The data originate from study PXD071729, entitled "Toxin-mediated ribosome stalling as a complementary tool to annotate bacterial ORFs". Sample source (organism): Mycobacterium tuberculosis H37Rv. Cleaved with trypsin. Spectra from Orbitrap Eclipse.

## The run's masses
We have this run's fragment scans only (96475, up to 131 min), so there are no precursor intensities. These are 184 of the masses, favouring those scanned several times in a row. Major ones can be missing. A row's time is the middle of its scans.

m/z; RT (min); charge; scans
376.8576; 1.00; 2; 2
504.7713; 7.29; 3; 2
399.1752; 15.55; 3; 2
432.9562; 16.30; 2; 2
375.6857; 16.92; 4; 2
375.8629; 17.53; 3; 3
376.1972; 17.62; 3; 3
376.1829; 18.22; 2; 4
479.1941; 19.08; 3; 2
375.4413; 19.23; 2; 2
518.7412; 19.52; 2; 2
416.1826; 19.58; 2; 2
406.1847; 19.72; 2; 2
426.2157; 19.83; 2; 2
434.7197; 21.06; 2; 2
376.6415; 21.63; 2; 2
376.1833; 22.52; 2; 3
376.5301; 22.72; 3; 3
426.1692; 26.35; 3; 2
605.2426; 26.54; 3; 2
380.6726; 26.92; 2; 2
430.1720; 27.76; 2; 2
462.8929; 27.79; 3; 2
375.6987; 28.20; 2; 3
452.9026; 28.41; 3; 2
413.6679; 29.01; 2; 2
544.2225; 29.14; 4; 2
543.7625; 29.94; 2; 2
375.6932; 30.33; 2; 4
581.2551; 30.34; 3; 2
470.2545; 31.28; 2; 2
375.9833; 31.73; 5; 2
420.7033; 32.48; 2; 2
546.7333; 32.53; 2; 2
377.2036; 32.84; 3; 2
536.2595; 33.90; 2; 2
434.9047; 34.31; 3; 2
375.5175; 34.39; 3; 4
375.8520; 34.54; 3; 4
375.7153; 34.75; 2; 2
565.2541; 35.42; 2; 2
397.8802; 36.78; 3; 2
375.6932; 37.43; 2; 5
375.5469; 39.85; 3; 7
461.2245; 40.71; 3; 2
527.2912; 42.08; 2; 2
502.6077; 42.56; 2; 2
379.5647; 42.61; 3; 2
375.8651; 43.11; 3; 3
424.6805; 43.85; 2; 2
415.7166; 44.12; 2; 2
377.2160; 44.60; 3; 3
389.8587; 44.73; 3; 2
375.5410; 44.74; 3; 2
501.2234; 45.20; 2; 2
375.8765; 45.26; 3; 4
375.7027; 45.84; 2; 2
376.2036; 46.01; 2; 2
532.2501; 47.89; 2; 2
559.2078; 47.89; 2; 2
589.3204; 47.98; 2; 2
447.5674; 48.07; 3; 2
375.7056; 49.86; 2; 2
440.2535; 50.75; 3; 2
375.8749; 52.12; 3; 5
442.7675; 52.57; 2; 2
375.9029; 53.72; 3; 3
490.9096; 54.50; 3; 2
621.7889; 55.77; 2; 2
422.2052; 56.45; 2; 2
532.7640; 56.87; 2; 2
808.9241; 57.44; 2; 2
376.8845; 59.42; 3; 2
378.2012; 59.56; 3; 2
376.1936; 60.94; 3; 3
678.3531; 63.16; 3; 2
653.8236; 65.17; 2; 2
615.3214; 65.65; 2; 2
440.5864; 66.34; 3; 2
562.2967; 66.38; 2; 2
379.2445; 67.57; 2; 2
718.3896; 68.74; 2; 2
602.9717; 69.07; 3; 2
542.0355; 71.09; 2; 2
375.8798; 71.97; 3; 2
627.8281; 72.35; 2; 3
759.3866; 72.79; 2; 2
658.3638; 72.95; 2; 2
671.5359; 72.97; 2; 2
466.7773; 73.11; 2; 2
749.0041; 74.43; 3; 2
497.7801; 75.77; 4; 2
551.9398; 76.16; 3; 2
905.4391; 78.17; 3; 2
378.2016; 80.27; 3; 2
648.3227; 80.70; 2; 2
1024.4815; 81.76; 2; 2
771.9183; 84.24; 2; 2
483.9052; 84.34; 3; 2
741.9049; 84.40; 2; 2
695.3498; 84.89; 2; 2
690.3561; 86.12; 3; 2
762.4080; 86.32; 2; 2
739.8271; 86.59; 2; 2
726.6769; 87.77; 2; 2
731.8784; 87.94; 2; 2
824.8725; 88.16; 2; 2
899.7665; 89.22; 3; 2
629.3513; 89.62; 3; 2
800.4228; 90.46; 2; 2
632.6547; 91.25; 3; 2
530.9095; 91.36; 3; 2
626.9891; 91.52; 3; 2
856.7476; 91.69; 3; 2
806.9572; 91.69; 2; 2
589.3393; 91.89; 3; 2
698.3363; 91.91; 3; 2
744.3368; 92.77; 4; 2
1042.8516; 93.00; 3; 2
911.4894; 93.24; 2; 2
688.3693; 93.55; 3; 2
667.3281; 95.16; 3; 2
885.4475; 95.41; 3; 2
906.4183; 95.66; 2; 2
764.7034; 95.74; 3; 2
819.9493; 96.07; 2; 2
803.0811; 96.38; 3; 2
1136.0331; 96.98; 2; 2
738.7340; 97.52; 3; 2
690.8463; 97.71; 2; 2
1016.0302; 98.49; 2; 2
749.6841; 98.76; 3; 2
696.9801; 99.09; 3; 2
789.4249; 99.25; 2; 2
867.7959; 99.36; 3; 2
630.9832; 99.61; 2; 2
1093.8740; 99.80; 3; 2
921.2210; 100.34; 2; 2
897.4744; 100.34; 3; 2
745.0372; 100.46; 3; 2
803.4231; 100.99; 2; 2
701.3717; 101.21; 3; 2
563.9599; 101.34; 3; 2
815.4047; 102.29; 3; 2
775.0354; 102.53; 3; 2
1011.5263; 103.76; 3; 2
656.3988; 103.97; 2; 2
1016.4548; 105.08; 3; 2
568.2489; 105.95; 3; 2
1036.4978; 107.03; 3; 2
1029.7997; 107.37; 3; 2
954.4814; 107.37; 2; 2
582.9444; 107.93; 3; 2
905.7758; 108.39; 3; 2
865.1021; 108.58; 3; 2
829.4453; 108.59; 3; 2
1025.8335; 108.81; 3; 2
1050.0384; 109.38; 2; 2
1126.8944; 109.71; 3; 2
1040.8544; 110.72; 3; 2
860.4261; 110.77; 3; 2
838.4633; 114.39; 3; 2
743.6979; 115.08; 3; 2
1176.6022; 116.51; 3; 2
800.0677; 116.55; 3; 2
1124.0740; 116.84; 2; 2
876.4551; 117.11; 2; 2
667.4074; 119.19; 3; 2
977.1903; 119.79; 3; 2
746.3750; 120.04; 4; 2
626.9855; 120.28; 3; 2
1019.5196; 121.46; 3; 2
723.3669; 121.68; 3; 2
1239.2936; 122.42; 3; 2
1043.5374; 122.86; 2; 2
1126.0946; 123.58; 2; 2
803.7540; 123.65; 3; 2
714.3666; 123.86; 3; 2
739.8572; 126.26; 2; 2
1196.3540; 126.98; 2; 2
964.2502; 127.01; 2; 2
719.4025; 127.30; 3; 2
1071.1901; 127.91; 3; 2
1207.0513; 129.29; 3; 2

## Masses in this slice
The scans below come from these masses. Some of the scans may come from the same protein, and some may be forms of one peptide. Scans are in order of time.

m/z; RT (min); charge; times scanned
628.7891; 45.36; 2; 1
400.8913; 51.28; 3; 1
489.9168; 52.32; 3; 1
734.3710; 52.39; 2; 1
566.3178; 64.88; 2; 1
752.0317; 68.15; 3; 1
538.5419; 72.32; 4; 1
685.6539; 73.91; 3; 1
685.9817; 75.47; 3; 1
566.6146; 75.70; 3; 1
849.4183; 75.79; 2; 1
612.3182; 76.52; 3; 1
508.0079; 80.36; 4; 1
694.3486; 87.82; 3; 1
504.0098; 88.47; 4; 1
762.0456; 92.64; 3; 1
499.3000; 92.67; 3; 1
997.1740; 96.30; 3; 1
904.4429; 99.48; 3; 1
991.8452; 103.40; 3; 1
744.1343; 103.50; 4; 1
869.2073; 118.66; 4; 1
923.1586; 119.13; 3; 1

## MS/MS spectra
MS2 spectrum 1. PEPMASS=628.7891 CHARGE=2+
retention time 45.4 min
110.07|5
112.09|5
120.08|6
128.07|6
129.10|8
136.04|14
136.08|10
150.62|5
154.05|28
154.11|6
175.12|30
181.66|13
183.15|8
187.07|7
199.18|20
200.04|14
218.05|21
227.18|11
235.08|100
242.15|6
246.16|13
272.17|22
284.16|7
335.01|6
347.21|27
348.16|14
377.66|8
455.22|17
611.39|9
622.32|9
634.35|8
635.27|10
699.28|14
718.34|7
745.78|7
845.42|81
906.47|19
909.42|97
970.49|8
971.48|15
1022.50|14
Annotated peaks:
m/z 699.28: y6
m/z 909.42: y8 +PL
m/z 455.22: y8 2+
m/z 1022.50: y9 +I
m/z 235.08: b2 +SM[Oxidation]
m/z 348.16: b3 +I
m/z 129.10: y1-H2O
m/z 845.42: y8-CH4SO
m/z 284.16: b3-CH4SO
Top candidate: SM[Oxidation]IPLGSC[Carbamidomethyl]TM[Oxidation]K
Posterior probability: 90%
Also possible: none
Protein: Probable glycine dehydrogenase (decarboxylating) (gcvP, P9WN53)

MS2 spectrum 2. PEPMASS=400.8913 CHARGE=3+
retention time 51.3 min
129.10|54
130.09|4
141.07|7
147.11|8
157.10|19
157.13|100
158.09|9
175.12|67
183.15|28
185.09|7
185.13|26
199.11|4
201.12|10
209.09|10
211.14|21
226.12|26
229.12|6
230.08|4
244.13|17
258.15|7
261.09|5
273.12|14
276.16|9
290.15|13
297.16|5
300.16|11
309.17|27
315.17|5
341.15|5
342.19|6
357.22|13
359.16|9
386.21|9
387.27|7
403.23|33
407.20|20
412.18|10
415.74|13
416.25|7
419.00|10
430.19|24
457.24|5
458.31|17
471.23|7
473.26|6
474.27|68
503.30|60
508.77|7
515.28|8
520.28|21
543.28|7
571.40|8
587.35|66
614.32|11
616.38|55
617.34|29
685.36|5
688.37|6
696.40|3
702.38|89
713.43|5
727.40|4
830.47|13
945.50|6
Annotated peaks:
m/z 175.12: y1 +R
m/z 290.15: y2 +D
m/z 403.23: y3 +L
m/z 474.27: y4 +A
m/z 587.35: y5 +I
m/z 702.38: y6 +D
m/z 830.47: y7 +K
m/z 415.74: y7 2+
m/z 945.50: y8 +D
m/z 473.26: y8 2+
m/z 508.77: y9 2+ +A
m/z 185.13: b2 +AL
m/z 614.32: b6
m/z 727.40: b7 +I
m/z 158.09: y1-NH3
m/z 273.12: y2-NH3
m/z 386.21: y3-NH3
m/z 457.24: y4-NH3
m/z 685.36: y6-NH3
m/z 157.13: a2
m/z 201.12: int DI-CO
m/z 229.12: int DI
m/z 244.13: int DK
m/z 300.16: int LAD
m/z 315.17: int ADK
m/z 359.16: int DKD
m/z 430.19: int ADKD
Top candidate: ALADKDIALDR
Posterior probability: 99%
Also possible: none
Protein: Probable glycine dehydrogenase (decarboxylating) (gcvP, P9WN53)

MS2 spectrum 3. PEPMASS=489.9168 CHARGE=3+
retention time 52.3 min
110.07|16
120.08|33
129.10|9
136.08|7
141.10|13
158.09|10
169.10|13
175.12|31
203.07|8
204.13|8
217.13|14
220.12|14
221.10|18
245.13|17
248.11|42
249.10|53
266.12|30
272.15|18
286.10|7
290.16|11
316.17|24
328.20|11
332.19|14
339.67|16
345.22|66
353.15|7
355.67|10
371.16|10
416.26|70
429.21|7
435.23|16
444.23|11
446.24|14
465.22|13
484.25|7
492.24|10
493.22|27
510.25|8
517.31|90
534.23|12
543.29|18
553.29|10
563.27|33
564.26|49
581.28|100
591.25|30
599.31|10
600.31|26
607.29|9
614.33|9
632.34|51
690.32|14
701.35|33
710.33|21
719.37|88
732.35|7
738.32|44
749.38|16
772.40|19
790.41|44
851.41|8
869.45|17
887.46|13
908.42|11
Annotated peaks:
m/z 175.12: y1 +R
m/z 345.22: y3 +GL
m/z 416.26: y4 +A
m/z 517.31: y5 +T
m/z 632.34: y6 +D
m/z 719.37: y7 +S
m/z 790.41: y8 +A
m/z 887.46: y9 +P
m/z 444.23: y9 2+
m/z 553.29: y11 2+ +FA
m/z 266.12: b2 +QH
m/z 510.25: b4 +PF
m/z 581.28: b5 +A
m/z 339.67: b6 2+ +P
m/z 749.38: b7 +A
m/z 158.09: y1-NH3
m/z 328.20: y3-NH3
m/z 614.33: y6-H2O
m/z 701.35: y7-H2O
m/z 772.40: y8-H2O
m/z 869.45: y9-H2O
m/z 435.23: y9-H2O 2+
m/z 248.11: b2-H2O
m/z 249.10: b2-NH3
m/z 492.24: b4-H2O
m/z 493.22: b4-NH3
m/z 563.27: b5-H2O
m/z 564.26: b5-NH3
m/z 732.35: b7-NH3
m/z 141.10: int AP-CO
m/z 169.10: int AP
m/z 203.07: int SD
m/z 217.13: int PF-CO
m/z 245.13: int PF
m/z 316.17: int PFA
m/z 371.16: int PASD
m/z 484.25: int PFAPA
m/z 110.07: immonium H
m/z 120.08: immonium F
Top candidate: QHPFAPASDTAGLR
Posterior probability: 99%
Also possible: none
Protein: Probable glycine dehydrogenase (decarboxylating) (gcvP, P9WN53)
Probable co-eluting peptide: EGEVHGFLGPNGAGK, charge 3, m/z 490.25; its peaks: y2 204.13, y4 332.19, y5 446.24, y6 543.29, y7 600.31

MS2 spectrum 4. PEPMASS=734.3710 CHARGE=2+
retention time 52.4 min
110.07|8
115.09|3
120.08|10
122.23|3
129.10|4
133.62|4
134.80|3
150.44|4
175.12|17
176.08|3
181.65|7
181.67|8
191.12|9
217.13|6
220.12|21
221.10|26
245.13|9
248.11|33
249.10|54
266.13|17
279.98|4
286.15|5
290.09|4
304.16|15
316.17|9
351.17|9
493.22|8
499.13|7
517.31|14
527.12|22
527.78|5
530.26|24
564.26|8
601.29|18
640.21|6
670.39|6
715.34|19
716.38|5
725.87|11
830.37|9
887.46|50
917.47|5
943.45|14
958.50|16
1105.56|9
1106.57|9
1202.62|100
Same neutral mass as scan 3, at another charge and at about the same time. Shared peaks include that scan's b2, y1, y5 and y9.
Annotated peaks:
m/z 175.12: y1 +R
m/z 517.31: y5
m/z 887.46: y9
m/z 958.50: y10 +A
m/z 1105.56: y11 +F
m/z 1202.62: y12 +P
m/z 266.13: b2 +QH
m/z 248.11: b2-H2O
m/z 249.10: b2-NH3
m/z 493.22: b4-NH3
m/z 564.26: b5-NH3
m/z 217.13: int PF-CO
m/z 245.13: int PF
m/z 316.17: int PFA
m/z 110.07: immonium H
m/z 120.08: immonium F
m/z 1106.57: y11 isotope
Top candidate: QHPFAPASDTAGLR
Posterior probability: 90%
Also possible: none
Protein: Probable glycine dehydrogenase (decarboxylating) (gcvP, P9WN53)

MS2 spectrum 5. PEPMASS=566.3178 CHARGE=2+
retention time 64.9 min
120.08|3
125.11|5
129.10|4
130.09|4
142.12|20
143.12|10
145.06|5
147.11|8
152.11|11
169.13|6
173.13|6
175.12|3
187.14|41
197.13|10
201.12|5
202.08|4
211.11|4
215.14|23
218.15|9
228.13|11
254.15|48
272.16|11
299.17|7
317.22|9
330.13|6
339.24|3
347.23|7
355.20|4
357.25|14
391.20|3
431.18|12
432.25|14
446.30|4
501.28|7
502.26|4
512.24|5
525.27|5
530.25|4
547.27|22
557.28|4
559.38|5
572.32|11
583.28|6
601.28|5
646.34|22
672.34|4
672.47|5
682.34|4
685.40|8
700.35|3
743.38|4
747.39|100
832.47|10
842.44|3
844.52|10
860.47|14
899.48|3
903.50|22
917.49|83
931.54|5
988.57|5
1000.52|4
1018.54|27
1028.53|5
Annotated peaks:
m/z 147.11: y1 +K
m/z 218.15: y2 +A
m/z 317.22: y3 +V
m/z 432.25: y4 +D
m/z 547.27: y5 +D
m/z 646.34: y6 +V
m/z 747.39: y7 +T
m/z 860.47: y8 +I
m/z 917.49: y9 +G
m/z 1018.54: y10 +T
m/z 215.14: b2 +LT
m/z 272.16: b3 +G
m/z 129.10: y1-H2O
m/z 130.09: y1-NH3
m/z 201.12: y2-NH3
m/z 530.25: y5-NH3
m/z 899.48: y9-H2O
m/z 197.13: b2-H2O
m/z 254.15: b3-H2O
m/z 187.14: a2
m/z 330.13: int VDD
m/z 431.18: int TVDD
Top candidate: LTGITVDDVAK
Posterior probability: 99%
Also possible: none
Protein: Probable glycine dehydrogenase (decarboxylating) (gcvP, P9WN53)

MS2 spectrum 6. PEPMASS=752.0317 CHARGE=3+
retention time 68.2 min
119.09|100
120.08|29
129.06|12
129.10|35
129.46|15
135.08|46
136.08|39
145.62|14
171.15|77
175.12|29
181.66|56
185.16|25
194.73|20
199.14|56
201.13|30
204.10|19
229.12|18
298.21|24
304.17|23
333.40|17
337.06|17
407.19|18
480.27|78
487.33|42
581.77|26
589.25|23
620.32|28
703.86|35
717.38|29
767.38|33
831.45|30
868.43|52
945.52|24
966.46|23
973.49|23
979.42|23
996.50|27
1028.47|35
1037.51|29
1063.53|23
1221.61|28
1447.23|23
Annotated peaks:
m/z 487.33: y4
m/z 717.38: y6 +DD
m/z 945.52: y8 +DL
m/z 1028.47: y18 2+
m/z 199.14: b2 +VV
m/z 298.21: b3 +V
m/z 129.10: y1-H2O
m/z 201.13: y2-NH3
m/z 171.15: a2
Top candidate: VVVVDC[Carbamidomethyl]HDNGDVDLDDLRAK
Posterior probability: 90%
Also possible: none
Protein: Probable glycine dehydrogenase (decarboxylating) (gcvP, P9WN53)

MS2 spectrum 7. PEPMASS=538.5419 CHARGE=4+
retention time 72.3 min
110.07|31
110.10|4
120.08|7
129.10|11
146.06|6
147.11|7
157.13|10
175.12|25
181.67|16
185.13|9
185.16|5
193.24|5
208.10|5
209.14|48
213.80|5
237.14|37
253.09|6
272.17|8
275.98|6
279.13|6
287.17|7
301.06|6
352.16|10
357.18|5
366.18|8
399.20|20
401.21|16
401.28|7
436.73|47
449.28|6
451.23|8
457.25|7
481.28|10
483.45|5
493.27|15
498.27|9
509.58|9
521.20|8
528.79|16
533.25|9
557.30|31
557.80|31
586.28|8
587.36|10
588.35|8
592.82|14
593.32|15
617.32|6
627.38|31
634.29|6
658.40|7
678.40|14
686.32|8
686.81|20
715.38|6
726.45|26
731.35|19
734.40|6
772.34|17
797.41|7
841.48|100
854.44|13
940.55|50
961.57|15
Annotated peaks:
m/z 147.11: y1 +K
m/z 399.20: y3 +HD
m/z 498.27: y4 +V
m/z 797.41: y7 +DAL
m/z 854.44: y8 +G
m/z 401.21: b7 2+
m/z 436.73: b8 2+ +A
m/z 493.27: b9 2+ +I
m/z 528.79: b10 2+ +A
m/z 557.30: b11 2+ +G
m/z 592.82: b12 2+ +A
m/z 129.10: y1-H2O
m/z 120.08: b2-NH3 2+
m/z 357.18: int ALGD
m/z 110.07: immonium H
m/z 557.80: b11 2+ isotope
m/z 593.32: b12 2+ isotope
Top candidate: RVHAHAEAIAGALGDALVHDK
Posterior probability: 99%
Also possible: none
Protein: Probable glycine dehydrogenase (decarboxylating) (gcvP, P9WN53)
Probable co-eluting peptide: HVDVPELLR, charge 2, m/z 539.31; its peaks: y1 175.12, b2 237.14, b3 352.16, b4 451.23, y5 627.38, y6 726.45, y7 841.48, y8 940.55

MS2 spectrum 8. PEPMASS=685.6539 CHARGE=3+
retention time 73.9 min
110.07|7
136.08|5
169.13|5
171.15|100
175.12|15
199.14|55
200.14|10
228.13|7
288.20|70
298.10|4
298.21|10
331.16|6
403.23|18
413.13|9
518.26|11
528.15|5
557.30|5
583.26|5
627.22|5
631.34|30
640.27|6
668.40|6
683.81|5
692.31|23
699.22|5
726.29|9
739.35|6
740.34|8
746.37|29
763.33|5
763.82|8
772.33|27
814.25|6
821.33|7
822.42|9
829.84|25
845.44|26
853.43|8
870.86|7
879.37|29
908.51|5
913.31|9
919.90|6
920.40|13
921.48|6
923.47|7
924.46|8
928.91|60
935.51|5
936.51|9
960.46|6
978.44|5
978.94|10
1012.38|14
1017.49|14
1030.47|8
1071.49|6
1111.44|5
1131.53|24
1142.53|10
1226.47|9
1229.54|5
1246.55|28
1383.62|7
Relative to scan 6, this peptide measures about 199.13 Da lighter. Shared peaks include that scan's b2 and b3. Shifted by that mass, divided by the ion's charge: scan 6's y4 to 288.20 (y2 here), y6 to 518.26 (y4 here), y8 to 746.37 (y6 here), y18 2+ to 928.91 (y16 2+ here).
Annotated peaks:
m/z 175.12: y1 +R
m/z 288.20: y2 +L
m/z 403.23: y3 +D
m/z 518.26: y4 +D
m/z 631.34: y5 +L
m/z 746.37: y6 +D
m/z 845.44: y7 +V
m/z 960.46: y8 +D
m/z 1017.49: y9 +G
m/z 1131.53: y10 +N
m/z 1246.55: y11 +D
m/z 1383.62: y12 +H
m/z 692.31: y12 2+
m/z 772.33: y13 2+ +C[Carbamidomethyl]
m/z 829.84: y14 2+ +D
m/z 879.37: y15 2+ +V
m/z 928.91: y16 2+ +V
m/z 978.44: y17 2+ +V
m/z 199.14: b2 +VV
m/z 298.21: b3 +V
m/z 1229.54: y11-NH3
m/z 763.33: y13-H2O 2+
m/z 763.82: y13-NH3 2+
m/z 821.33: y14-NH3 2+
m/z 870.86: y15-NH3 2+
m/z 919.90: y16-H2O 2+
m/z 920.40: y16-NH3 2+
m/z 171.15: a2
m/z 298.10: int C[Carbamidomethyl]H
m/z 413.13: int DC[Carbamidomethyl]H
m/z 528.15: int DC[Carbamidomethyl]HD
m/z 110.07: immonium H
m/z 978.94: y17 2+ isotope
Top candidate: VVVVDC[Carbamidomethyl]HDNGDVDLDDLR
Posterior probability: 99%
Also possible: none
Protein: Probable glycine dehydrogenase (decarboxylating) (gcvP, P9WN53)

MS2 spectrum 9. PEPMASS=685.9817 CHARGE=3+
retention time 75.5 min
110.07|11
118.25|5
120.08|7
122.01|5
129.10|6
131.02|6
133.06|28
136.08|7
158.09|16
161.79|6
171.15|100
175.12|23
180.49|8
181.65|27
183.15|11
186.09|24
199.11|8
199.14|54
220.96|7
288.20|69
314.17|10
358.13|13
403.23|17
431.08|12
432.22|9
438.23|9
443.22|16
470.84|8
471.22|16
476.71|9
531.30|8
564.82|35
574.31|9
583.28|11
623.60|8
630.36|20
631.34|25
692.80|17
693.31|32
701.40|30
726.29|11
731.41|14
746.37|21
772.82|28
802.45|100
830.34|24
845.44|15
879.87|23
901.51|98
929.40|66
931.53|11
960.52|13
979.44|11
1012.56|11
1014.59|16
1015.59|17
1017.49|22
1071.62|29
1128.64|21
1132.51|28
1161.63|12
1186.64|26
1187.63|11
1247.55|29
Compared with scan 8, this peptide measures about 0.98 Da heavier. Recurring here: that scan's b2, y1, y2, y3, y5, y6, y7 and y9. Moved by the same mass, divided by the ion's charge: scan 8's y10 to 1132.51, y11 to 1247.55, y12 2+ to 692.80, y13 2+ to 772.82, y14 2+ to 830.34.
Annotated peaks:
m/z 175.12: y1 +R
m/z 288.20: y2 +L
m/z 403.23: y3 +D
m/z 631.34: y5 +LD
m/z 746.37: y6 +D
m/z 845.44: y7 +V
m/z 1017.49: y9 +GD
m/z 1132.51: y10 +N[Deamidated]
m/z 1247.55: y11 +D
m/z 692.80: y12 2+ +H
m/z 772.82: y13 2+ +C[Carbamidomethyl]
m/z 830.34: y14 2+ +D
m/z 879.87: y15 2+ +V
m/z 929.40: y16 2+ +V
m/z 199.14: b2 +VV
m/z 158.09: y1-NH3
m/z 171.15: a2
m/z 314.17: int VVD
m/z 110.07: immonium H
Top candidate: VVVVDC[Carbamidomethyl]HDN[Deamidated]GDVDLDDLR
Posterior probability: 99%
Also possible: none
Protein: Probable glycine dehydrogenase (decarboxylating) (gcvP, P9WN53)

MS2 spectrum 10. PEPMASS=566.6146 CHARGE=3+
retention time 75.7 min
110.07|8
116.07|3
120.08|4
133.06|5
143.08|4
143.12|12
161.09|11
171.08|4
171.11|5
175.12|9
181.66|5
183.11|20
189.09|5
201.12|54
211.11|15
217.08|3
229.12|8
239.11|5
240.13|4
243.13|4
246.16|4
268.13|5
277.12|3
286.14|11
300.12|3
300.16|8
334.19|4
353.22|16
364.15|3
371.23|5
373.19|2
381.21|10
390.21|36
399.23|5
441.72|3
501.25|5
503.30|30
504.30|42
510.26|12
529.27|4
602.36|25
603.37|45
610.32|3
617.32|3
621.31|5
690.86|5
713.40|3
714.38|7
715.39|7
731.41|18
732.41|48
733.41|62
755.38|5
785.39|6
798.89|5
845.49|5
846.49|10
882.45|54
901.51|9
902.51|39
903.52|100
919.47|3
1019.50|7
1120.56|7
Annotated peaks:
m/z 175.12: y1 +R
m/z 785.39: y6
m/z 882.45: y7 +P
m/z 441.72: y7 2+
m/z 1019.50: y8 +H
m/z 510.26: y8 2+
m/z 1120.56: y9 +T
m/z 617.32: y10 2+ +L
m/z 690.86: y11 2+ +F
m/z 755.38: y12 2+ +E
m/z 798.89: y13 2+ +S
m/z 189.09: b2 +TS
m/z 501.25: y8-H2O 2+
m/z 171.08: b2-H2O
m/z 300.12: b3-H2O
m/z 161.09: a2
m/z 110.07: immonium H
m/z 120.08: immonium F
Top candidate: TSEFLTHPAFTQYR
Posterior probability: 99%
Also possible: none
Protein: Probable glycine dehydrogenase (decarboxylating) (gcvP, P9WN53)
Probable co-eluting peptide: EVGLEVLGSAR, charge 2, m/z 565.31; its peaks: b2 229.12, y2 246.16, b3 286.14, y4 390.21, b4 399.23, y5 503.30, y6 602.36, y7 731.41, y9 901.51

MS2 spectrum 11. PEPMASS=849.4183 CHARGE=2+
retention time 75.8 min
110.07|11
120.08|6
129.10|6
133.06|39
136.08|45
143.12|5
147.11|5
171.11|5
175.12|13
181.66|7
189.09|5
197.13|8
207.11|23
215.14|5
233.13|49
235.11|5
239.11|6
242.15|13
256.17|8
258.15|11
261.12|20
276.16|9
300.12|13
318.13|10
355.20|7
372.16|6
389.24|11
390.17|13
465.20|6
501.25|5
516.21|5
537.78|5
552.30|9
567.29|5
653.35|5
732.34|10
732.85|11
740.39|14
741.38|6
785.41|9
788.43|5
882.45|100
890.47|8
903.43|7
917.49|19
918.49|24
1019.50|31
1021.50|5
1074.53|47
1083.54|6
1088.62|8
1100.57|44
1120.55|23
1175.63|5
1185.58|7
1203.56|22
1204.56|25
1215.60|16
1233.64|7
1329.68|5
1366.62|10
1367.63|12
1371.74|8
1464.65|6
The same neutral mass as scan 10, at another charge and at about the same time. Shared peaks include that scan's b2, y1, y6, y7, y8 and y9.
Annotated peaks:
m/z 175.12: y1 +R
m/z 567.29: y4 +TQY
m/z 785.41: y6 +AF
m/z 882.45: y7 +P
m/z 1019.50: y8 +H
m/z 1120.55: y9 +T
m/z 1233.64: y10 +L
m/z 189.09: b2 +TS
m/z 318.13: b3 +E
m/z 465.20: b4 +F
m/z 501.25: y8-H2O 2+
m/z 300.12: b3-H2O
m/z 110.07: immonium H
m/z 120.08: immonium F
m/z 136.08: immonium Y
Top candidate: TSEFLTHPAFTQYR
Posterior probability: 99%
Also possible: none
Protein: Probable glycine dehydrogenase (decarboxylating) (gcvP, P9WN53)

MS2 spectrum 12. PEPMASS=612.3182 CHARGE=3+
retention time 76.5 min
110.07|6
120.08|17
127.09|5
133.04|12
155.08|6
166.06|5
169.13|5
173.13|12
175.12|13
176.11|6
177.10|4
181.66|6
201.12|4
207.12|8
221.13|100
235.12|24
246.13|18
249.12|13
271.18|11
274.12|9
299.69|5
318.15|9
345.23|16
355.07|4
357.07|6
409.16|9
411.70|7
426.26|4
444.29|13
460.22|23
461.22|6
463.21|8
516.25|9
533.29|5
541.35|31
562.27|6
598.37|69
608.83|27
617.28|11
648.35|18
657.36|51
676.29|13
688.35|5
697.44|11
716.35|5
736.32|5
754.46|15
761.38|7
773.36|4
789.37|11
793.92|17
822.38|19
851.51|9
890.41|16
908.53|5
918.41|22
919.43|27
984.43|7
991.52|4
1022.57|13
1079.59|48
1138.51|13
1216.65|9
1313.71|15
Annotated peaks:
m/z 175.12: y1 +R
m/z 345.23: y3 +AV
m/z 444.29: y4 +V
m/z 541.35: y5 +P
m/z 271.18: y5 2+
m/z 598.37: y6 +G
m/z 299.69: y6 2+
m/z 697.44: y7 +V
m/z 754.46: y8 +G
m/z 851.51: y9 +P
m/z 426.26: y9 2+
m/z 908.53: y10 +G
m/z 1022.57: y12 +GG
m/z 1079.59: y13 +G
m/z 1216.65: y14 +H
m/z 608.83: y14 2+
m/z 1313.71: y15 +P
m/z 657.36: y15 2+
m/z 793.92: y17 2+ +C[Carbamidomethyl]I
m/z 249.12: b2 +TF
m/z 409.16: b3 +C[Carbamidomethyl]
m/z 984.43: b10
m/z 1138.51: b12 +PG
m/z 221.13: a2
m/z 127.09: int GP-CO
m/z 155.08: int GP
m/z 207.12: int PH-CO
m/z 235.12: int PH
m/z 246.13: int C[Carbamidomethyl]I-CO
m/z 274.12: int C[Carbamidomethyl]I
m/z 463.21: int PHGGGG
m/z 110.07: immonium H
m/z 120.08: immonium F
m/z 133.04: immonium C(cam)
Top candidate: TFC[Carbamidomethyl]IPHGGGGPGVGPVAVR
Posterior probability: 99%
Also possible: none
Protein: Probable glycine dehydrogenase (decarboxylating) (gcvP, P9WN53)

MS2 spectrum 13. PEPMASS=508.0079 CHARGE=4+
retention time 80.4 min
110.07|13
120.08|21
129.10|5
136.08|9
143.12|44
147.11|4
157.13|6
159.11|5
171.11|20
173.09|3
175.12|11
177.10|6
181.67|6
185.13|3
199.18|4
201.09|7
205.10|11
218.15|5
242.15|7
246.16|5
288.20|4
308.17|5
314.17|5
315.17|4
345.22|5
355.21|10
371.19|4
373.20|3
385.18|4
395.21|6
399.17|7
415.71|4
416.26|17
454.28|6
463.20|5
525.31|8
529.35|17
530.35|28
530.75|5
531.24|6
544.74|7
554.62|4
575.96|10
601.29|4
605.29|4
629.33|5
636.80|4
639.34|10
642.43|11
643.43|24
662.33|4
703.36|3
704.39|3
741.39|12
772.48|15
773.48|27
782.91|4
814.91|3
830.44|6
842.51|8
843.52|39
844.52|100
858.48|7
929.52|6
Annotated peaks:
m/z 147.11: y1 +K
m/z 218.15: y2 +A
m/z 355.21: y3 +H
m/z 454.28: y4 +V
m/z 525.31: y5 +A
m/z 858.48: y8 +GYL
m/z 929.52: y9 +A
m/z 639.34: y13 2+
m/z 741.39: y15 2+ +GF
m/z 814.91: y16 2+ +M[Oxidation]
m/z 575.96: y17 3+ +P
m/z 205.10: b2 +FG
m/z 129.10: y1-H2O
m/z 177.10: a2
m/z 308.17: int AVH
m/z 110.07: immonium H
m/z 120.08: immonium F
m/z 136.08: immonium Y
Top candidate: FGVPM[Oxidation]GFGGPHAGYLAVHAK
Posterior probability: 99%
Also possible: none
Protein: Probable glycine dehydrogenase (decarboxylating) (gcvP, P9WN53)
Probable co-eluting peptide: AVAELLAVAR, charge 2, m/z 506.81; its peaks: b2 171.11, y1 175.12, b3 242.15, y2 246.16, y3 345.22, b4 371.19, y4 416.26, y5 529.35, y6 642.43, y8 842.51

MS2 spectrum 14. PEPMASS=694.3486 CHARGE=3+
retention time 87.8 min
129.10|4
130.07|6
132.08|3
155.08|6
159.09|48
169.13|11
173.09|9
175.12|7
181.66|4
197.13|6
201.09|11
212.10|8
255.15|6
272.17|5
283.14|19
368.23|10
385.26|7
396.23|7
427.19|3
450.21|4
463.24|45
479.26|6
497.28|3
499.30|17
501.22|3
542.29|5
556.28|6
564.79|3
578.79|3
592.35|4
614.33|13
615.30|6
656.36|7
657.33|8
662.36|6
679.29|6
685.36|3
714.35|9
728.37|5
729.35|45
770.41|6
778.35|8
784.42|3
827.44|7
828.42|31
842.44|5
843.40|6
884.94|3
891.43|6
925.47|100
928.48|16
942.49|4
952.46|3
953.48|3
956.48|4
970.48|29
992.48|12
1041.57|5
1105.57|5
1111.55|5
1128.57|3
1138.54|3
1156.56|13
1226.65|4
Annotated peaks:
m/z 175.12: y1 +R
m/z 385.26: y3 +PL
m/z 499.30: y4 +N
m/z 614.33: y5 +D
m/z 729.35: y6 +D
m/z 828.42: y7 +V
m/z 925.47: y8 +P
m/z 463.24: y8 2+
m/z 1111.55: y9 +W
m/z 556.28: y9 2+
m/z 201.09: b2 +AE
m/z 656.36: b6
m/z 784.42: b8 +GA
m/z 970.48: b10 +GE
m/z 1156.56: b11 +W
m/z 578.79: b11 2+
m/z 368.23: y3-NH3
m/z 173.09: a2
m/z 942.49: a10
m/z 1128.57: a11
m/z 169.13: int PV-CO
m/z 197.13: int PV
m/z 212.10: int NP
m/z 427.19: int PVDD
m/z 159.09: immonium W
Top candidate: AEIDKVGAGEWPVDDNPLR
Posterior probability: 98%
Also possible: none
Protein: Probable glycine dehydrogenase (decarboxylating) (gcvP, P9WN53)

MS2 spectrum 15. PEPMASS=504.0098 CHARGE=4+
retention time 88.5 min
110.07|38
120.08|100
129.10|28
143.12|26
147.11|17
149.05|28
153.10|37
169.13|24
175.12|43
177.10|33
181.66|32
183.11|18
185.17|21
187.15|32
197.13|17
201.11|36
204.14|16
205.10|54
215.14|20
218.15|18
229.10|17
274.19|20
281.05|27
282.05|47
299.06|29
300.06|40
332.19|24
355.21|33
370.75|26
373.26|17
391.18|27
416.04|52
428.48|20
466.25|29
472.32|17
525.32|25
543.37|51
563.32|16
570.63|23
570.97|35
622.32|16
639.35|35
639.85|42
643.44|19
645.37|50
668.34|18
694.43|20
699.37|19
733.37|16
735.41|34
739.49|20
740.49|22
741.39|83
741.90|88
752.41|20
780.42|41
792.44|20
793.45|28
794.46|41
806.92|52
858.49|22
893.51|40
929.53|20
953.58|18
Compared with scan 13, the neutral mass is about 15.99 Da lighter. The peaks in common include scan 13's y1, y2, y3, y5, y8, y9, y13 2+ and y15 2+. Moved by the same mass, divided by the ion's charge: scan 13's y16 2+ to 806.92, y17 3+ to 570.63.
Annotated peaks:
m/z 147.11: y1 +K
m/z 218.15: y2 +A
m/z 355.21: y3 +H
m/z 525.32: y5 +AV
m/z 858.49: y8 +GYL
m/z 929.53: y9 +A
m/z 639.35: y13 2+
m/z 741.39: y15 2+ +GF
m/z 806.92: y16 2+ +M
m/z 570.63: y17 3+ +P
m/z 205.10: b2 +FG
m/z 129.10: y1-H2O
m/z 177.10: a2
m/z 110.07: immonium H
m/z 120.08: immonium F
m/z 570.97: y17 3+ isotope
m/z 639.85: y13 2+ isotope
m/z 741.90: y15 2+ isotope
Top candidate: FGVPMGFGGPHAGYLAVHAK
Posterior probability: 99%
Also possible: none
Protein: Probable glycine dehydrogenase (decarboxylating) (gcvP, P9WN53)

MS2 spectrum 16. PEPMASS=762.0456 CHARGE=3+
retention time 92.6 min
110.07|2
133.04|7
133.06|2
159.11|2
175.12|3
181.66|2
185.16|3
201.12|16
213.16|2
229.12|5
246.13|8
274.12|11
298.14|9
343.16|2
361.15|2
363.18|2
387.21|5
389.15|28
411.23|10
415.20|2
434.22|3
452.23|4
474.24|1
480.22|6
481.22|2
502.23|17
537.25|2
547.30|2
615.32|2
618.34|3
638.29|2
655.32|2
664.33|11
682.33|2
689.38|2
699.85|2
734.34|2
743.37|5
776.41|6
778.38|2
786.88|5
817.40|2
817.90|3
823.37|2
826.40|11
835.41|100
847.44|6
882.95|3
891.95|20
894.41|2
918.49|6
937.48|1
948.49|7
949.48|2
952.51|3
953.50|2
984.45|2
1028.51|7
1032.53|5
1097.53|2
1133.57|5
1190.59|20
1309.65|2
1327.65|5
Annotated peaks:
m/z 175.12: y1 +R
m/z 363.18: y3 +GM
m/z 434.22: y4 +A
m/z 547.30: y5 +L
m/z 618.34: y6 +A
m/z 689.38: y7 +A
m/z 776.41: y8 +S
m/z 847.44: y9 +A
m/z 918.49: y10 +A
m/z 1032.53: y11 +N
m/z 1133.57: y12 +T
m/z 1190.59: y13 +G
m/z 1327.65: y14 +H
m/z 664.33: y14 2+
m/z 699.85: y15 2+ +A
m/z 743.37: y16 2+ +S
m/z 786.88: y17 2+ +S
m/z 835.41: y18 2+ +P
m/z 891.95: y19 2+ +I
m/z 948.49: y20 2+ +L
m/z 1028.51: y21 2+ +C[Carbamidomethyl]
m/z 229.12: b2 +DI
m/z 389.15: b3 +C[Carbamidomethyl]
m/z 502.23: b4 +L
m/z 615.32: b5 +I
m/z 1309.65: y14-H2O
m/z 655.32: y14-H2O 2+
m/z 826.40: y18-H2O 2+
m/z 882.95: y19-H2O 2+
m/z 201.12: a2
m/z 361.15: a3
m/z 474.24: a4
m/z 246.13: int IC[Carbamidomethyl]-CO
m/z 274.12: int IC[Carbamidomethyl]
m/z 343.16: int PSSA
m/z 387.21: int IC[Carbamidomethyl]L
m/z 480.22: int PSSAH
m/z 110.07: immonium H
m/z 133.04: immonium C(cam)
Top candidate: DIC[Carbamidomethyl]LIPSSAHGTNAASAALAGMR
Posterior probability: 99%
Also possible: none
Protein: Probable glycine dehydrogenase (decarboxylating) (gcvP, P9WN53)

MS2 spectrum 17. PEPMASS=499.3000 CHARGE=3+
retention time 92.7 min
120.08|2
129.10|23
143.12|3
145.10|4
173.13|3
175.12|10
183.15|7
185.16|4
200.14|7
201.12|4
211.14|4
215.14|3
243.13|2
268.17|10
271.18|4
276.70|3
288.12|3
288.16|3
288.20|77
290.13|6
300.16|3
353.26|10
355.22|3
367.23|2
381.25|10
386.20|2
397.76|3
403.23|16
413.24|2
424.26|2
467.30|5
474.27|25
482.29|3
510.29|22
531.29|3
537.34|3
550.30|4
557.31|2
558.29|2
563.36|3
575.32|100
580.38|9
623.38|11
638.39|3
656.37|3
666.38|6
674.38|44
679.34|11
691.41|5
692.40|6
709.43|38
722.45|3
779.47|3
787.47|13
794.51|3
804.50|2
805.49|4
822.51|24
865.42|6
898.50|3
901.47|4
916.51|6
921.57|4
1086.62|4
Annotated peaks:
m/z 175.12: y1 +R
m/z 288.20: y2 +L
m/z 403.23: y3 +D
m/z 474.27: y4 +A
m/z 575.32: y5 +T
m/z 288.16: y5 2+
m/z 674.38: y6 +V
m/z 787.47: y7 +I
m/z 916.51: y8 +E
m/z 1086.62: y10 +GI
m/z 200.14: b2 +AK
m/z 467.30: b5 +PLG
m/z 580.38: b6 +I
m/z 709.43: b7 +E
m/z 355.22: b7 2+
m/z 822.51: b8 +I
m/z 921.57: b9 +V
m/z 271.18: y2-NH3
m/z 386.20: y3-NH3
m/z 557.31: y5-H2O
m/z 558.29: y5-NH3
m/z 656.37: y6-H2O
m/z 898.50: y8-H2O
m/z 563.36: b6-NH3
m/z 691.41: b7-H2O
m/z 692.40: b7-NH3
m/z 804.50: b8-H2O
m/z 805.49: b8-NH3
m/z 794.51: a8
m/z 173.13: int VT-CO
m/z 183.15: int PL-CO
m/z 201.12: int VT
m/z 211.14: int PL
m/z 215.14: int IE-CO
m/z 243.13: int IE
m/z 268.17: int PLG
m/z 288.12: int TAD
m/z 300.16: int GIE
m/z 381.25: int PLGI
m/z 413.24: int LGIE
m/z 510.29: int PLGIE
m/z 623.38: int PLGIEI
Top candidate: AKPLGIEIVTADLR
Posterior probability: 95%
Also possible: none
Protein: Probable glycine dehydrogenase (decarboxylating) (gcvP, P9WN53)

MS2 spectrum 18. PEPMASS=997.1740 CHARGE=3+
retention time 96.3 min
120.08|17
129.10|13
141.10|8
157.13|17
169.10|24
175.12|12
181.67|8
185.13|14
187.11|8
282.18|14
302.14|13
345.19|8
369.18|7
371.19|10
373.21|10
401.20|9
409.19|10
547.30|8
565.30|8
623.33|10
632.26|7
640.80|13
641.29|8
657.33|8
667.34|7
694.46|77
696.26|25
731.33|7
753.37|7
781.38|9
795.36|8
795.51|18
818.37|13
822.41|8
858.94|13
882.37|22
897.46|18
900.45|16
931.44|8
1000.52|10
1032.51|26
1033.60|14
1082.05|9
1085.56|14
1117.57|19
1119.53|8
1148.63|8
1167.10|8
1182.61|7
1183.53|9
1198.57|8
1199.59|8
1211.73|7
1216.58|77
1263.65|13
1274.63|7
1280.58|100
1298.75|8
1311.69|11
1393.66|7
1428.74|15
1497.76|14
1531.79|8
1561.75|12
Annotated peaks:
m/z 175.12: y1 +R
m/z 694.46: y6
m/z 795.51: y7 +T
m/z 1033.60: y9 +TH
m/z 1148.63: y10 +D
m/z 1311.69: y11 +Y
m/z 1531.79: y13 +GY
m/z 858.94: y15 2+ +GQ
m/z 1032.51: y18 2+ +SM[Oxidation]I
m/z 1082.05: y19 2+ +V
m/z 1117.57: y20 2+ +A
m/z 1167.10: y21 2+ +V
m/z 1274.63: y23 2+ +NT
m/z 185.13: b2 +AL
m/z 371.19: b4 +AD
m/z 657.33: b7 +ANT
m/z 1085.56: y20-CH4SO 2+
m/z 1497.76: b16-H2O
m/z 157.13: a2
Top candidate: ALADANTVAVSM[Oxidation]IGQGYYDTHTPPVLLR
Posterior probability: 99%
Also possible: none
Protein: Probable glycine dehydrogenase (decarboxylating) (gcvP, P9WN53)

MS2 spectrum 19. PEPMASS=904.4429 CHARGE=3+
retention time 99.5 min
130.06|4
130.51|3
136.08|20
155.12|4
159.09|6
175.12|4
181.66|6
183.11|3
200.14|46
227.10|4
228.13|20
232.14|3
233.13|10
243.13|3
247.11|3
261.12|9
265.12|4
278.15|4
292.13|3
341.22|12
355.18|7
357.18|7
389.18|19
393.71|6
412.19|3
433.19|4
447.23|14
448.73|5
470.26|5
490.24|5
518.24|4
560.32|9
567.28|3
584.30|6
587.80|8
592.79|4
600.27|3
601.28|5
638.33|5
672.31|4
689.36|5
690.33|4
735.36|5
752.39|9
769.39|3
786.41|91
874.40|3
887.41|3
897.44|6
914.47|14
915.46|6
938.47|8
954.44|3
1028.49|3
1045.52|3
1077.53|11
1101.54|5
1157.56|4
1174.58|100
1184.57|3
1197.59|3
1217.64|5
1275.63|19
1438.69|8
Annotated peaks:
m/z 175.12: y1 +R
m/z 232.14: y2 +G
m/z 447.23: y4 +SQ
m/z 560.32: y5 +I
m/z 689.36: y6 +E
m/z 786.41: y7 +P
m/z 393.71: y7 2+
m/z 914.47: y8 +Q
m/z 1077.53: y9 +Y
m/z 1174.58: y10 +P
m/z 587.80: y10 2+
m/z 1275.63: y11 +T
m/z 638.33: y11 2+
m/z 1438.69: y12 +Y
m/z 228.13: b2 +NI
m/z 341.22: b3 +I
m/z 470.26: b4 +E
m/z 584.30: b5 +N
m/z 752.39: b7 +PA
m/z 938.47: b8 +W
m/z 1101.54: b9 +Y
m/z 769.39: y7-NH3
m/z 897.44: y8-NH3
m/z 448.73: y8-H2O 2+
m/z 1157.56: y10-NH3
m/z 567.28: b5-NH3
m/z 735.36: b7-NH3
m/z 1184.57: b10-H2O
m/z 200.14: a2
m/z 227.10: int PE
m/z 233.13: int PY-CO
m/z 243.13: int IE
m/z 247.11: int YT-H2O
m/z 261.12: int PY
m/z 265.12: int YT
m/z 292.13: int YQ
m/z 355.18: int PAW
m/z 357.18: int IEN
m/z 389.18: int PYQ
m/z 412.19: int ENPA
m/z 518.24: int PAWY
m/z 136.08: immonium Y
m/z 159.09: immonium W
Top candidate: NIIENPAWYTAYTPYQPEISQGR
Posterior probability: 99%
Also possible: none
Protein: Probable glycine dehydrogenase (decarboxylating) (gcvP, P9WN53)

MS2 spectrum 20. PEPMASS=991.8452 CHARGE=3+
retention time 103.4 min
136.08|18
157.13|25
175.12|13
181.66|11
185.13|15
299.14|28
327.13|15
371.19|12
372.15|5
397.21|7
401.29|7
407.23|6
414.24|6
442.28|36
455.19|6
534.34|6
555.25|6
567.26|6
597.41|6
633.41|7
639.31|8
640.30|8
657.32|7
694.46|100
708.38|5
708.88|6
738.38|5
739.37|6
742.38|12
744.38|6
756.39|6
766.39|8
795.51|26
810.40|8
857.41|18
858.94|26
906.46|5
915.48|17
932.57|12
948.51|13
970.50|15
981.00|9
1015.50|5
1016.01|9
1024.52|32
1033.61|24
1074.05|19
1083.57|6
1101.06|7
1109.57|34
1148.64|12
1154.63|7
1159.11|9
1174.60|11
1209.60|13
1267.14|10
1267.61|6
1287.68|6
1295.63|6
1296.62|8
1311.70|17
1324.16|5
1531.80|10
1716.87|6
Against scan 18, this peptide measures about 15.99 Da lighter. The peaks in common include that scan's y1, y6, y7, y9, y10, y11, y13 and y15 2+. Moved by the same mass, divided by the ion's charge: that scan's y18 2+ to 1024.52, y19 2+ to 1074.05, y20 2+ to 1109.57, y21 2+ to 1159.11.
Annotated peaks:
m/z 175.12: y1 +R
m/z 401.29: y3 +LL
m/z 597.41: y5 +PV
m/z 694.46: y6 +P
m/z 795.51: y7 +T
m/z 932.57: y8 +H
m/z 1033.61: y9 +T
m/z 1148.64: y10 +D
m/z 1311.70: y11 +Y
m/z 1531.80: y13 +GY
m/z 766.39: y13 2+
m/z 1716.87: y15 +GQ
m/z 858.94: y15 2+
m/z 915.48: y16 2+ +I
m/z 981.00: y17 2+ +M
m/z 1024.52: y18 2+ +S
m/z 1074.05: y19 2+ +V
m/z 1109.57: y20 2+ +A
m/z 1159.11: y21 2+ +V
m/z 185.13: b2 +AL
m/z 371.19: b4 +AD
m/z 657.32: b7 +ANT
m/z 756.39: b8 +V
m/z 906.46: y16-H2O 2+
m/z 1016.01: y18-NH3 2+
m/z 1101.06: y20-NH3 2+
m/z 639.31: b7-H2O
m/z 738.38: b8-H2O
m/z 810.40: b9-NH3
m/z 157.13: a2
m/z 455.19: int DTHT
m/z 136.08: immonium Y
Top candidate: ALADANTVAVSMIGQGYYDTHTPPVLLR
Posterior probability: 99%
Also possible: none
Protein: Probable glycine dehydrogenase (decarboxylating) (gcvP, P9WN53)
Probable co-eluting peptide: YYIDPADIAFEHLEPTSTQTLC[Carbamidomethyl]PYK, charge 3, m/z 991.47; its peaks: b2 327.13, y3 407.23, b4 555.25, y4 567.26, y11 1295.63

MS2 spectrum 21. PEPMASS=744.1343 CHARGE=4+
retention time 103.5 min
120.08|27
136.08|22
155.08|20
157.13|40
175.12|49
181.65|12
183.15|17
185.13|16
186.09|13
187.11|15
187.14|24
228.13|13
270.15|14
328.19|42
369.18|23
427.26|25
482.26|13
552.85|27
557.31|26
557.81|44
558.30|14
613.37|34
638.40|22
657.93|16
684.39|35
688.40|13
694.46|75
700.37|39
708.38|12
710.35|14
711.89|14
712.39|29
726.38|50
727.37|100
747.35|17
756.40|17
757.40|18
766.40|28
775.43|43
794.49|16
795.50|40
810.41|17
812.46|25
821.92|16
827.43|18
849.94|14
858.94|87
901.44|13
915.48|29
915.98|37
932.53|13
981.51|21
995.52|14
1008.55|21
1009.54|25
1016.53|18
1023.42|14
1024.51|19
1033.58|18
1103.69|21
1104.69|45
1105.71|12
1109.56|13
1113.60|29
Same neutral mass as scan 20, at another charge and at about the same time. Shared peaks include scan 20's b2, b8, y1, y6, y13 2+, y15 2+, y16 2+ and y20 2+.
Annotated peaks:
m/z 175.12: y1 +R
m/z 694.46: y6
m/z 766.40: y13 2+
m/z 858.94: y15 2+ +GQ
m/z 915.48: y16 2+ +I
m/z 1109.56: y20 2+
m/z 185.13: b2 +AL
m/z 756.40: b8
m/z 827.43: b9 +A
m/z 757.40: y13-H2O 2+
m/z 821.92: y14-NH3 2+
m/z 849.94: y15-H2O 2+
m/z 810.41: b9-NH3
m/z 995.52: b11-H2O
m/z 157.13: a2
m/z 136.08: immonium Y
m/z 915.98: y16 2+ isotope
Top candidate: ALADANTVAVSMIGQGYYDTHTPPVLLR
Posterior probability: 90%
Also possible: none
Protein: Probable glycine dehydrogenase (decarboxylating) (gcvP, P9WN53)

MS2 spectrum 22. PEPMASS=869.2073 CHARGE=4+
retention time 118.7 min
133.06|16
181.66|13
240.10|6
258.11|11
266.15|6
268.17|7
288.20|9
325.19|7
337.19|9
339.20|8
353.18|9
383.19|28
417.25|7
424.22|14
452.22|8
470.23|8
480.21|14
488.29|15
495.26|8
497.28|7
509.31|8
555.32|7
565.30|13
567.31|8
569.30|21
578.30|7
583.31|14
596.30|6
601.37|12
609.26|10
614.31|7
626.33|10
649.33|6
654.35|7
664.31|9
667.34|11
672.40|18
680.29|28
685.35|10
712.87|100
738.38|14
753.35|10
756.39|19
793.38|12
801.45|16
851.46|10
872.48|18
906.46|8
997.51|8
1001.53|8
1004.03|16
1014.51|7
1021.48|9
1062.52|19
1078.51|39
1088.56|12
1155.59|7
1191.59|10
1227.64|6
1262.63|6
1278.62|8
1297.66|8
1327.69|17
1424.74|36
Annotated peaks:
m/z 288.20: y2 +LR
m/z 417.25: y3 +E
m/z 488.29: y4 +A
m/z 601.37: y5 +L
m/z 672.40: y6 +A
m/z 801.45: y7 +E
m/z 872.48: y8 +A
m/z 1001.53: y9 +E
m/z 1088.56: y10 +S
m/z 1327.69: y13 +PAA
m/z 1424.74: y14 +P
m/z 712.87: y14 2+
m/z 1004.03: y20 2+
m/z 268.17: b3 +AVP
m/z 339.20: b4 +A
m/z 509.31: b6 +GI
m/z 266.15: int PPA
m/z 325.19: int VPAG
m/z 337.19: int PPAA
m/z 383.19: int PGLD
m/z 424.22: int PPAAS
m/z 470.23: int PGLDS
m/z 567.31: int PAGILD
m/z 583.31: int PGLDSL
Top candidate: AVPAGILDTLTDTGAAPGLDSLPPAASEAEALAELR
Posterior probability: 90%
Also possible: none
Protein: Probable glycine dehydrogenase (decarboxylating) (gcvP, P9WN53)

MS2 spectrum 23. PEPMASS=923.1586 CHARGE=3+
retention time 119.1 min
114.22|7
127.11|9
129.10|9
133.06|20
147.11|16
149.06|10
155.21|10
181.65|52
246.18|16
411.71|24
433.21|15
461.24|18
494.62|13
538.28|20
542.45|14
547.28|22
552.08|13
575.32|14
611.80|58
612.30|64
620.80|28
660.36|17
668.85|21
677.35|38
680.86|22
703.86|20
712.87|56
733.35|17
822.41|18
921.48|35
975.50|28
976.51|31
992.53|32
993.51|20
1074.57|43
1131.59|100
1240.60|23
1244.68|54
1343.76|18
Annotated peaks:
m/z 147.11: y1 +K
m/z 246.18: y2 +V
m/z 660.36: y6
m/z 975.50: y9 +DSL
m/z 1074.57: y10 +V
m/z 1131.59: y11 +G
m/z 1244.68: y12 +I
m/z 1343.76: y13 +V
m/z 822.41: b8
m/z 411.71: b8 2+
m/z 921.48: b9 +V
m/z 461.24: b9 2+
m/z 992.53: b10 +A
m/z 547.28: b11 2+ +T
m/z 1240.60: b12 +M[Oxidation]
m/z 620.80: b12 2+
m/z 677.35: b13 2+ +L
m/z 712.87: b14 2+ +A
m/z 129.10: y1-H2O
m/z 733.35: b7-H2O
m/z 538.28: b11-H2O 2+
m/z 611.80: b12-H2O 2+
m/z 703.86: b14-H2O 2+
m/z 433.21: int ATM[Oxidation]L
m/z 612.30: b12-H2O 2+ isotope
m/z 976.51: y9 isotope
Top candidate: HIGLDSQAVATM[Oxidation]LAVIGVDSLDDLAVK
Posterior probability: 99%
Also possible: none
Protein: Probable glycine dehydrogenase (decarboxylating) (gcvP, P9WN53)

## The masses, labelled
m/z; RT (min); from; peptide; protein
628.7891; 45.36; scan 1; SM[Oxidation]IPLGSC[Carbamidomethyl]TM[Oxidation]K; gcvP
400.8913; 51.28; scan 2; ALADKDIALDR; gcvP
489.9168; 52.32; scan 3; QHPFAPASDTAGLR; gcvP
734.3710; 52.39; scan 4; QHPFAPASDTAGLR; gcvP
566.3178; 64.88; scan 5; LTGITVDDVAK; gcvP
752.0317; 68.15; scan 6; VVVVDC[Carbamidomethyl]HDNGDVDLDDLRAK; gcvP
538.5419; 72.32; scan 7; RVHAHAEAIAGALGDALVHDK; gcvP
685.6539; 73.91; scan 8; VVVVDC[Carbamidomethyl]HDNGDVDLDDLR; gcvP
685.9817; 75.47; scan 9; VVVVDC[Carbamidomethyl]HDN[Deamidated]GDVDLDDLR; gcvP
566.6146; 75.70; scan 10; TSEFLTHPAFTQYR; gcvP
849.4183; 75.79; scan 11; TSEFLTHPAFTQYR; gcvP
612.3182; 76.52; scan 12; TFC[Carbamidomethyl]IPHGGGGPGVGPVAVR; gcvP
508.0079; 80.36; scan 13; FGVPM[Oxidation]GFGGPHAGYLAVHAK; gcvP
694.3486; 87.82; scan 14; AEIDKVGAGEWPVDDNPLR; gcvP
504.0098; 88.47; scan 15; FGVPMGFGGPHAGYLAVHAK; gcvP
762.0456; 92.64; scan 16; DIC[Carbamidomethyl]LIPSSAHGTNAASAALAGMR; gcvP
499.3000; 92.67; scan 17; AKPLGIEIVTADLR; gcvP
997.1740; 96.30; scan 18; ALADANTVAVSM[Oxidation]IGQGYYDTHTPPVLLR; gcvP
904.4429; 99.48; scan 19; NIIENPAWYTAYTPYQPEISQGR; gcvP
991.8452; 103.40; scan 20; ALADANTVAVSMIGQGYYDTHTPPVLLR; gcvP
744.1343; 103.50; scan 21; ALADANTVAVSMIGQGYYDTHTPPVLLR; gcvP
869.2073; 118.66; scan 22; AVPAGILDTLTDTGAAPGLDSLPPAASEAEALAELR; gcvP
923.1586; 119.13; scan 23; HIGLDSQAVATM[Oxidation]LAVIGVDSLDDLAVK; gcvP

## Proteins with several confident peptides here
- Scans 1, 2, 3, 4, 5, 6, 7, 8, 9, 10, 11, 12, 13, 14, 15, 16, 17, 18, 19, 20, 21, 22 and 23: 17 peptides of Probable glycine dehydrogenase (decarboxylating) (gcvP, P9WN53). These scans cover residues 11-124, 191-204, 273-292, 363-383, 454-467, 478-499, 517-530, 580-622, 693-711, 806-816 and 861-879 of its 941 residues.